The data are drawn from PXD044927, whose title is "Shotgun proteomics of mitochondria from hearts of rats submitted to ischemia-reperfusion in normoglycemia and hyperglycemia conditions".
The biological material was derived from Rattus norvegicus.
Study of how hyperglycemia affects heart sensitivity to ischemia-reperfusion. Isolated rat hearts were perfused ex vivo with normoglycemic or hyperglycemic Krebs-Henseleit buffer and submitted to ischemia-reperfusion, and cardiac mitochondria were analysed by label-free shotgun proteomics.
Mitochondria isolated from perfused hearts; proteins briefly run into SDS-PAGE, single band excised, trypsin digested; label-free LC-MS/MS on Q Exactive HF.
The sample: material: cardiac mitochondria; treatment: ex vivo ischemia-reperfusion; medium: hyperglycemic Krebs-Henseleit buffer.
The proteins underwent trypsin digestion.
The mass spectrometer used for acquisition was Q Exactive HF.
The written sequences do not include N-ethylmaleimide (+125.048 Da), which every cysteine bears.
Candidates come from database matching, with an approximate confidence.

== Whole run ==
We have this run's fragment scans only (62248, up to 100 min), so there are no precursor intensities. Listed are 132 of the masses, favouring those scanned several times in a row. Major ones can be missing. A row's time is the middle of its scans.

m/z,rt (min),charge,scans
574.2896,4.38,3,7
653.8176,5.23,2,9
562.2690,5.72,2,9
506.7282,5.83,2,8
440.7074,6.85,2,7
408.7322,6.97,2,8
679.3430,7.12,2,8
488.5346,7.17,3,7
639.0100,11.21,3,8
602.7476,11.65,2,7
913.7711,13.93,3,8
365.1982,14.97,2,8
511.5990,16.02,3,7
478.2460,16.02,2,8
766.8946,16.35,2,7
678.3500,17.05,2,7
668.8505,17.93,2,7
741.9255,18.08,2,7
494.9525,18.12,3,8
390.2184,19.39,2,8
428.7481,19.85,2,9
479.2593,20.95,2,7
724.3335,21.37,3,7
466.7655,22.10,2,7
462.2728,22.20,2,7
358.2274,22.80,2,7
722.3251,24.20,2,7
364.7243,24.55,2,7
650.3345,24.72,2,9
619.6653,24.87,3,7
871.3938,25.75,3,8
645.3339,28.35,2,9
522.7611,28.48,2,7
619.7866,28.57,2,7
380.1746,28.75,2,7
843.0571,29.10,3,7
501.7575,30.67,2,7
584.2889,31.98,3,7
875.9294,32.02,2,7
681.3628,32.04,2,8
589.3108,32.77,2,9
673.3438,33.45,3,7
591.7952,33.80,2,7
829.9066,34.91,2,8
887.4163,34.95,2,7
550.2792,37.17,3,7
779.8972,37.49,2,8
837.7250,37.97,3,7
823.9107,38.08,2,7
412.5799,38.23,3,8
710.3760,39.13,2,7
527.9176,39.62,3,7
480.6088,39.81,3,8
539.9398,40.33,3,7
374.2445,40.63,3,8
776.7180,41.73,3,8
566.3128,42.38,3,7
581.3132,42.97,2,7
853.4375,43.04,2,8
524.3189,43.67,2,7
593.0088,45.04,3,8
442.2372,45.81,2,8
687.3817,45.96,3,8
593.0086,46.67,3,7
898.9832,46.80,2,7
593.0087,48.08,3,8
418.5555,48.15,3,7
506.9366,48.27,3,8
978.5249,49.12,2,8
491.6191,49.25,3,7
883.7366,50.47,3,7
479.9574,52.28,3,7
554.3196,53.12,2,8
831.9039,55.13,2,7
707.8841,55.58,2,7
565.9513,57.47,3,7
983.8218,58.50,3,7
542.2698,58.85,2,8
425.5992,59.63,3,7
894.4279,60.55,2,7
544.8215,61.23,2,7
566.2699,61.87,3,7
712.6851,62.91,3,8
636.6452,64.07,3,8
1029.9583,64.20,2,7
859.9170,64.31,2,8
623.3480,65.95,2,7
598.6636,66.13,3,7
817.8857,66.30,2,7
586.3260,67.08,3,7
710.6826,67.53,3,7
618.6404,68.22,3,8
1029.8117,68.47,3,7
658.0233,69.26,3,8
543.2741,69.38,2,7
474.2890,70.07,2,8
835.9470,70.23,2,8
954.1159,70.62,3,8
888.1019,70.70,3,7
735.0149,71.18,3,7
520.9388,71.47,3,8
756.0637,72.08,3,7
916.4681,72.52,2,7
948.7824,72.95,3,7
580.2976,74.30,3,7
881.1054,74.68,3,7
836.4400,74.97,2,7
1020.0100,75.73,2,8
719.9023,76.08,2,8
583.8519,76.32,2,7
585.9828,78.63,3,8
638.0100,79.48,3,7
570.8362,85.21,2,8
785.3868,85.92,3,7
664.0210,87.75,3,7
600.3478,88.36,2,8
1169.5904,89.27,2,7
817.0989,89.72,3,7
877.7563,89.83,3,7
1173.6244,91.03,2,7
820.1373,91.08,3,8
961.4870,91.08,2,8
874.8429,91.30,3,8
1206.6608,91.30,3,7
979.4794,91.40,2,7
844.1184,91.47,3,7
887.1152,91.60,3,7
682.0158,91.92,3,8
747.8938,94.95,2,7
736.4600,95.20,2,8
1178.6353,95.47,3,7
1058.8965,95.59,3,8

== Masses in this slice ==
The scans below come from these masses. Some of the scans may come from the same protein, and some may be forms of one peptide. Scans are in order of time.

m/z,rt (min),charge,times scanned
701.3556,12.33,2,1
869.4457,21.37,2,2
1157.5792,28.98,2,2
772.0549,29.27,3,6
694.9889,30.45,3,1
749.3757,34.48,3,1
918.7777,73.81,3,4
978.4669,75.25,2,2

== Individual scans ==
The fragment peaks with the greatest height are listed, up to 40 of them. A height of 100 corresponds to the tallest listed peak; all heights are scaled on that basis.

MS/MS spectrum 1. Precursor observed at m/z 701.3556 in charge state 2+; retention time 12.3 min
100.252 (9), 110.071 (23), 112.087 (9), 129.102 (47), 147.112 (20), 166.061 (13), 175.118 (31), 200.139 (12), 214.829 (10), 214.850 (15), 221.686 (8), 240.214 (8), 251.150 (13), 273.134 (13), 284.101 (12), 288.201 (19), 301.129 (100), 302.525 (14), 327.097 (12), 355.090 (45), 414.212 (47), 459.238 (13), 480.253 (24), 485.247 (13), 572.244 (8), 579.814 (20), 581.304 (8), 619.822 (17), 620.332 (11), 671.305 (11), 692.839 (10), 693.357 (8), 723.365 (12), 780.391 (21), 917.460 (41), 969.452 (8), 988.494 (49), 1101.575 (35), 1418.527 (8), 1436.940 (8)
What each peak is:
  175.118 y1 +R
  480.253 y4 +FAS
  723.365 y6 +KD
  780.391 y7 +G
  917.460 y8 +H
  459.238 y8 2+
  988.494 y9 +A
  1101.575 y10 +L
  619.822 y11 2+ +H
  301.129 b2 +YH
  414.212 b3 +L
  485.247 b4 +A
  273.134 a2
  692.839 parent-NH3 2+
  251.150 HL internal
  110.071 imm H
  112.087 imm R-NH3
Likeliest peptide: YHLAHGKDFASR
Probability: 99%
Protein: Dihydrolipoyl dehydrogenase, mitochondrial (Dld, Q6P6R2)

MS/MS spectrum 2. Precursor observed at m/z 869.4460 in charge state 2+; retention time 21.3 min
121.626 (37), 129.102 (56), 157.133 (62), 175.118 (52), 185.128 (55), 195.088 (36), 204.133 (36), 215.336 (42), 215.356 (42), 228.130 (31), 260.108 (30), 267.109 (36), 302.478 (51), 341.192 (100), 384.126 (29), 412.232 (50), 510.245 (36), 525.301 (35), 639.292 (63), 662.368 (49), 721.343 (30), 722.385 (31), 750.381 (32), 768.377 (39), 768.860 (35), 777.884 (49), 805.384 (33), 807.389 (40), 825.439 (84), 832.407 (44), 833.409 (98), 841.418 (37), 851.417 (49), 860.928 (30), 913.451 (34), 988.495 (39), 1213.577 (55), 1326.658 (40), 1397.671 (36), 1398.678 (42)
What each peak is:
  204.133 y2 +GK
  341.192 y3 +H
  412.232 y4 +A
  662.368 y6 +HL
  825.439 y7 +Y
  988.495 y8 +Y
  185.128 b2 +AL
  750.381 b7
  913.451 b8 +Y
  1213.577 b10 +YH
  1326.658 b11 +L
  1397.671 b12 +A
  129.102 y1-H2O
  768.377 y13-H2O 2+
  768.860 y13-NH3 2+
  157.133 a2
  860.928 parent-NH3 2+
  195.088 HG internal
  1398.678 b12 13C
Likeliest peptide: ALLNNSHYYHLAHGK
Probability: 99%
Protein: Dihydrolipoyl dehydrogenase, mitochondrial (Dld, Q6P6R2)

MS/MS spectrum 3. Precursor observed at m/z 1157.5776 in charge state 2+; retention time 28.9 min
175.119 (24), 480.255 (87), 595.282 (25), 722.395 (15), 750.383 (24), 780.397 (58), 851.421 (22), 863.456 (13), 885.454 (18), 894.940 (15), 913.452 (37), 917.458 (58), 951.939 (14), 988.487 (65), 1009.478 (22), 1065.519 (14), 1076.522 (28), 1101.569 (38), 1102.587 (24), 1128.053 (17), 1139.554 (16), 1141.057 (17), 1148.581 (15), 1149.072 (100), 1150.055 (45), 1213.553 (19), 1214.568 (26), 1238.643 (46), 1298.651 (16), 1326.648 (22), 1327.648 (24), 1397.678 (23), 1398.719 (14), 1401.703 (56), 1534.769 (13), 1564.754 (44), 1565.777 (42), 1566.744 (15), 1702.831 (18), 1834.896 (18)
Compared with scan 2, the neutral mass is about 576.26 Da heavier. Shared peaks include scan 2's b7, b8, b10, b11 and b12. Shifted by that mass: scan 2's y2 to 780.397 (y7 here), y3 to 917.458 (y8 here), y4 to 988.487 (y9 here), y6 to 1238.643 (y11 here), y7 to 1401.703 (y12 here).
What each peak is:
  175.119 y1 +R
  480.255 y4 +FAS
  595.282 y5 +D
  780.397 y7 +GK
  917.458 y8 +H
  988.487 y9 +A
  1101.569 y10 +L
  1238.643 y11 +H
  1401.703 y12 +Y
  1564.754 y13 +Y
  851.421 y14 2+ +H
  894.940 y15 2+ +S
  951.939 y16 2+ +N
  1065.519 y18 2+ +LN
  750.383 b7
  913.452 b8 +Y
  1076.522 b9 +Y
  1213.553 b10 +H
  1326.648 b11 +L
  1397.678 b12 +A
  1534.769 b13 +H
  1834.896 b16 +GKD
  1702.831 b15-NH3
  722.395 a7
  885.454 a8
  1148.581 parent-H2O 2+
  1149.072 parent-NH3 2+
  1327.648 b11 13C
Likeliest peptide: ALLNNSHYYHLAHGKDFASR
Probability: 99%
Protein: Dihydrolipoyl dehydrogenase, mitochondrial (Dld, Q6P6R2)

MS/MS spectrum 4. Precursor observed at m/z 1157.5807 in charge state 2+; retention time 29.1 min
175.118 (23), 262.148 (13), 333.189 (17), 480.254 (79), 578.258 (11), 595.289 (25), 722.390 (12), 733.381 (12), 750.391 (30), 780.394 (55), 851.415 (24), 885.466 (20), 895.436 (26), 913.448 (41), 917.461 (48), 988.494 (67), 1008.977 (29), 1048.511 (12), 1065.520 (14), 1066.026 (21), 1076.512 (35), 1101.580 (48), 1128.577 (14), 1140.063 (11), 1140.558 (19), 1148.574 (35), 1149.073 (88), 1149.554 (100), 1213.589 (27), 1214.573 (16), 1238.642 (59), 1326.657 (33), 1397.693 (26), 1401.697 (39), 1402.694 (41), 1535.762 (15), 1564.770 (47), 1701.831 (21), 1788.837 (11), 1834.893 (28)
The same precursor as scan 3 and at about the same time. Recurring here: that scan's y8, y9, y10, y11, y12, y13, y14 2+ and y18 2+.
What each peak is:
  175.118 y1 +R
  262.148 y2 +S
  333.189 y3 +A
  480.254 y4 +F
  595.289 y5 +D
  780.394 y7 +GK
  917.461 y8 +H
  988.494 y9 +A
  1101.580 y10 +L
  1238.642 y11 +H
  1401.697 y12 +Y
  1564.770 y13 +Y
  1701.831 y14 +H
  851.415 y14 2+
  1788.837 y15 +S
  1008.977 y17 2+ +NN
  1065.520 y18 2+ +L
  750.391 b7
  913.448 b8 +Y
  1076.512 b9 +Y
  1213.589 b10 +H
  1326.657 b11 +L
  1397.693 b12 +A
  1834.893 b16
  578.258 y5-NH3
  895.436 b8-H2O
  722.390 a7
  1148.574 parent-H2O 2+
  1149.073 parent-NH3 2+
  1066.026 y18 2+ 13C
  1402.694 y12 13C
Likeliest peptide: ALLNNSHYYHLAHGKDFASR
Probability: 99%
Protein: Dihydrolipoyl dehydrogenase, mitochondrial (Dld, Q6P6R2)

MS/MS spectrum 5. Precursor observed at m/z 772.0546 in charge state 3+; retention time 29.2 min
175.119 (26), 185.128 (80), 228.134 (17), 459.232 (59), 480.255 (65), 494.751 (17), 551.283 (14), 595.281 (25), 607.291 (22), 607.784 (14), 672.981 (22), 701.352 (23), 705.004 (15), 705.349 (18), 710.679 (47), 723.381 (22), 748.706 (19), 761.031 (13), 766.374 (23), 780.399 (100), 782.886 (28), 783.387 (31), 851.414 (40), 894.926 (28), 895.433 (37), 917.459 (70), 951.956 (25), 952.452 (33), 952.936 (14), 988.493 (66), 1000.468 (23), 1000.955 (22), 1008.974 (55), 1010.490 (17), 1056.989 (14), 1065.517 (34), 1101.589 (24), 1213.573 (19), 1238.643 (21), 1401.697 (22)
Same neutral mass as scan 3, in a different charge state and at about the same time. Recurring here: that scan's y9, y10, y11, y12, y14 2+, y15 2+, y16 2+ and y18 2+.
What each peak is:
  175.119 y1 +R
  480.255 y4 +FAS
  595.281 y5 +D
  723.381 y6 +K
  780.399 y7 +G
  917.459 y8 +H
  459.232 y8 2+
  988.493 y9 +A
  494.751 y9 2+
  1101.589 y10 +L
  1238.643 y11 +H
  1401.697 y12 +Y
  701.352 y12 2+
  782.886 y13 2+ +Y
  851.414 y14 2+ +H
  894.926 y15 2+ +S
  951.956 y16 2+ +N
  1008.974 y17 2+ +N
  672.981 y17 3+
  1065.517 y18 2+ +L
  710.679 y18 3+
  185.128 b2 +AL
  1213.573 b10
  607.291 b10 2+
  1000.468 y17-NH3 2+
  895.433 b8-H2O
  766.374 parent-NH3 3+
  228.134 LN internal
  783.387 y13 2+ 13C
  952.452 y16 2+ 13C
Likeliest peptide: ALLNNSHYYHLAHGKDFASR
Probability: 99%
Protein: Dihydrolipoyl dehydrogenase, mitochondrial (Dld, Q6P6R2)

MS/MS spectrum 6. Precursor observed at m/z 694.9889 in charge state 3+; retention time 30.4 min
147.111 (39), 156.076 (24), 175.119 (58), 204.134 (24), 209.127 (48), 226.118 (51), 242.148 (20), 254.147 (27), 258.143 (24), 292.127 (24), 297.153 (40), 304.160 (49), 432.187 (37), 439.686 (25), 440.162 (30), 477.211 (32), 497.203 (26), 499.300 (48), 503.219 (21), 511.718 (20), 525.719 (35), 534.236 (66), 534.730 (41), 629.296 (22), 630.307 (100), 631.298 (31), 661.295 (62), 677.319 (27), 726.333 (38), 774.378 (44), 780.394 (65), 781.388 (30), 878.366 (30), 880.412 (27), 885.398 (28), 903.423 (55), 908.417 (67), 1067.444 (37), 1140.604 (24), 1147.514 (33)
What each peak is:
  147.111 y1 +K
  204.134 y2 +G
  432.187 y3 +C
  503.219 y4 +A
  661.295 y6 +GT
  774.378 y7 +L
  903.423 y8 +E
  258.143 b3 +TGV
  477.211 b9 2+
  1067.444 b10 +N
  534.236 b10 2+
  885.398 y8-H2O
  677.319 b6-H2O
  525.719 b10-NH3 2+
Likeliest peptide: TGVHHYSGNNIELGTACGK
Probability: 90%
Protein: Large ribosomal subunit protein eL30 (Rpl30, P62890)

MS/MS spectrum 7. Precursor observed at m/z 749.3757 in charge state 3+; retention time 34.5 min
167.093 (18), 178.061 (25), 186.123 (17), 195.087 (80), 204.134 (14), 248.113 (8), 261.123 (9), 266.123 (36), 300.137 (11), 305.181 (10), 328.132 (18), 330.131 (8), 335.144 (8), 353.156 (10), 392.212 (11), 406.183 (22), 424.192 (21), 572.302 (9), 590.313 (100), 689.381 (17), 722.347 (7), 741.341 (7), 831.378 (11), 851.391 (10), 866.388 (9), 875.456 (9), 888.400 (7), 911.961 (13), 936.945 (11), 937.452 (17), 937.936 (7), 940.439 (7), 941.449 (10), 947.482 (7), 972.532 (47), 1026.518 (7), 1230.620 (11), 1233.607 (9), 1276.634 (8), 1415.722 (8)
What each peak is:
  204.134 y2 +GK
  305.181 y3 +T
  392.212 y4 +S
  590.313 y6 +PT
  689.381 y7 +V
  972.532 y10 +PSV
  1230.620 y12 +EE
  1415.722 y14 +GK
  911.961 y17 2+ +PYF
  947.482 y18 2+ +A
  1026.518 y20 2+ +AS
  195.087 b2 +GH
  266.123 b3 +A
  353.156 b4 +S
  424.192 b5 +A
  261.123 b6 2+ +P
  831.378 b8 +YF
  888.400 b9 +G
  186.123 y2-H2O
  572.302 y6-H2O
  248.113 b3-H2O
  335.144 b4-H2O
  406.183 b5-H2O
  167.093 a2
  722.347 PYFGKE internal
Likeliest peptide: GHASAPYFGKEEPSVVPTSTGK
Probability: 99%
Protein: RGD1560158 (Predicted), isoform CRA_b (Ndufaf2, A6I5J8)

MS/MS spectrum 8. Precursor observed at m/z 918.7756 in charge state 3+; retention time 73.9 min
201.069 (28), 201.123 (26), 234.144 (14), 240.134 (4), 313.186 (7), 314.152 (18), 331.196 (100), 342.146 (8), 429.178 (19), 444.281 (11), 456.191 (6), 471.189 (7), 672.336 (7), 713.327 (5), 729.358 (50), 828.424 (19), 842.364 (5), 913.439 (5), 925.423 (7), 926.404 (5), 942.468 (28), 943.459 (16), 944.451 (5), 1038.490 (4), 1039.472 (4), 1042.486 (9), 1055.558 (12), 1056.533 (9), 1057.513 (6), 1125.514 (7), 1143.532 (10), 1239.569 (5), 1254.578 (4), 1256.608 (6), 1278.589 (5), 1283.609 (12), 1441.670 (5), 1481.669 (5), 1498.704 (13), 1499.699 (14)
What each peak is:
  234.144 y2 +SK
  331.196 y3 +P
  444.281 y4 +I
  672.336 y5 +C
  729.358 y6 +G
  828.424 y7 +V
  942.468 y8 +N
  1055.558 y9 +L
  1283.609 y10 +C
  1441.670 y12 +GT
  1498.704 y13 +G
  201.123 b2 +TV
  429.178 b3 +C
  913.439 b7
  1042.486 b8 +E
  1143.532 b9 +T
  1256.608 b10 +L
  313.186 y3-H2O
  1481.669 y13-NH3
  1125.514 b9-H2O
  314.152 CI-CO internal
  342.146 CI internal
  456.191 CLN internal
  471.189 CIE internal
  1499.699 y13 13C
Likeliest peptide: TVCIEKNETLGGTCLNVGCIPSK
Probability: 99%
Protein: Dihydrolipoyl dehydrogenase, mitochondrial (Dld, Q6P6R2)

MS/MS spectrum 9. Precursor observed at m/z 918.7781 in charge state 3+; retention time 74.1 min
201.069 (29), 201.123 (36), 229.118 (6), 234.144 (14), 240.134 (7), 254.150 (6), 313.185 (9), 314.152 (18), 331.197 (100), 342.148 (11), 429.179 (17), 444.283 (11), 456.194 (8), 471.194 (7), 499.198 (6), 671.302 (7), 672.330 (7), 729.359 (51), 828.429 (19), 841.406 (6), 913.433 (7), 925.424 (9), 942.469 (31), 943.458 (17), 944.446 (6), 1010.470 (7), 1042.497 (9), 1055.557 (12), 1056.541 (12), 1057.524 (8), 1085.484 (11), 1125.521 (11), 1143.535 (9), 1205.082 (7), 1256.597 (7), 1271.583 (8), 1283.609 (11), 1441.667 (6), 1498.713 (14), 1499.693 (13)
Same precursor as scan 8 and at about the same time. The peaks in common include that scan's y5, y6, y7, y8, y9, y10, y12 and y13.
What each peak is:
  234.144 y2 +SK
  331.197 y3 +P
  444.283 y4 +I
  672.330 y5 +C
  729.359 y6 +G
  828.429 y7 +V
  942.469 y8 +N
  1055.557 y9 +L
  1283.609 y10 +C
  1441.667 y12 +GT
  1498.713 y13 +G
  201.123 b2 +TV
  429.179 b3 +C
  671.302 b5 +IE
  913.433 b7 +KN
  1042.497 b8 +E
  1143.535 b9 +T
  1256.597 b10 +L
  313.185 y3-H2O
  1125.521 b9-H2O
  314.152 CI-CO internal
  342.148 CI internal
  456.194 CLN internal
  499.198 NVGC internal
Likeliest peptide: TVCIEKNETLGGTCLNVGCIPSK
Probability: 99%
Protein: Dihydrolipoyl dehydrogenase, mitochondrial (Dld, Q6P6R2)

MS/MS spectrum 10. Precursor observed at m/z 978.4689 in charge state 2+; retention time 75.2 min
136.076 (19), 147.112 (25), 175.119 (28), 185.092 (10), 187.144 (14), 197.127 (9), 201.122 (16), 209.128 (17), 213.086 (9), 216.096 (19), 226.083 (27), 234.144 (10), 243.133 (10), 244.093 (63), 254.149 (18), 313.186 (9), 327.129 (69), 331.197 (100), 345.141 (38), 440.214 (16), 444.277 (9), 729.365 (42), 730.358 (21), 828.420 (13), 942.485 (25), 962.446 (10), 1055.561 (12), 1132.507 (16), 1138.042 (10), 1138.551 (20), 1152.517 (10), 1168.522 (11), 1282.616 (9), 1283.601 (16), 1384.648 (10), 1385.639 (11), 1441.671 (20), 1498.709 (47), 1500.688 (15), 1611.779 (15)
Compared with scan 8, this peptide measures about 798.38 Da lighter. Shared peaks include scan 8's y4, y6, y7, y8, y9, y10, y12 and y13. Moved by the same mass: that scan's b9 to 345.141 (b3 here).
What each peak is:
  147.112 y1 +K
  234.144 y2 +S
  331.197 y3 +P
  444.277 y4 +I
  729.365 y6 +GC
  828.420 y7 +V
  942.485 y8 +N
  1055.561 y9 +L
  1283.601 y10 +C
  1384.648 y11 +T
  1441.671 y12 +G
  1498.709 y13 +G
  1611.779 y14 +L
  244.093 b2 +NE
  345.141 b3 +T
  313.186 y3-H2O
  226.083 b2-H2O
  327.129 b3-H2O
  440.214 b4-H2O
  216.096 a2
  185.092 PS internal
  1385.639 y11 13C
Likeliest peptide: NETLGGTCLNVGCIPSK
Probability: 99%
Protein: Dihydrolipoyl dehydrogenase, mitochondrial (Dld, Q6P6R2)

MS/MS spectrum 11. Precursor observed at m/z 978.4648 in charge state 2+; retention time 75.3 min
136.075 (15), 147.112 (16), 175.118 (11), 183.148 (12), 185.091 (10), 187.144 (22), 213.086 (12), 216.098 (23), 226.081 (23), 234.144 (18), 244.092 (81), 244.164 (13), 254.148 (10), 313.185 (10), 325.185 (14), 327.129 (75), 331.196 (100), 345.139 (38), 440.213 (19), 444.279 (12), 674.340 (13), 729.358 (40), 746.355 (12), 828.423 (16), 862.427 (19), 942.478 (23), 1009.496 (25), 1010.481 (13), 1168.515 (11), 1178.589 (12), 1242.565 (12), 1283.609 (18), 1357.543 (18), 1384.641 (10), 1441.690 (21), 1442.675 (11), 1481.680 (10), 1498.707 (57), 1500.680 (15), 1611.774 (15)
The same precursor as scan 10 and at about the same time. Recurring here: that scan's y6, y7, y8, y10, y11, y12, y13 and y14.
What each peak is:
  147.112 y1 +K
  234.144 y2 +S
  331.196 y3 +P
  444.279 y4 +I
  729.358 y6 +GC
  828.423 y7 +V
  942.478 y8 +N
  1283.609 y10 +CL
  1384.641 y11 +T
  1441.690 y12 +G
  1498.707 y13 +G
  1611.774 y14 +L
  244.092 b2 +NE
  345.139 b3 +T
  313.185 y3-H2O
  1481.680 y13-NH3
  226.081 b2-H2O
  327.129 b3-H2O
  440.213 b4-H2O
  216.098 a2
  185.091 PS internal
Likeliest peptide: NETLGGTCLNVGCIPSK
Probability: 99%
Protein: Dihydrolipoyl dehydrogenase, mitochondrial (Dld, Q6P6R2)

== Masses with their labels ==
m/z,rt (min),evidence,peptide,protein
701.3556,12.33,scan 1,YHLAHGKDFASR,Dld
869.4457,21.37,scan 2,ALLNNSHYYHLAHGK,Dld
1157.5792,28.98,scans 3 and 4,ALLNNSHYYHLAHGKDFASR,Dld
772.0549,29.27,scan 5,ALLNNSHYYHLAHGKDFASR,Dld
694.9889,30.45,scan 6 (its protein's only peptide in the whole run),TGVHHYSGNNIELGTACGK,Rpl30 (rests on one peptide)
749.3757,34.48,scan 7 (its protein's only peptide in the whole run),GHASAPYFGKEEPSVVPTSTGK,Ndufaf2 (rests on one peptide)
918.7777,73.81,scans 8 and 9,TVCIEKNETLGGTCLNVGCIPSK,Dld
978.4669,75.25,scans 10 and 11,NETLGGTCLNVGCIPSK,Dld

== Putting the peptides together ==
- Scans 1, 2, 3, 4, 5, 8, 9, 10 and 11: 5 peptides of Dihydrolipoyl dehydrogenase, mitochondrial (Dld, Q6P6R2). These scans cover residues 67-109 of its 509 residues.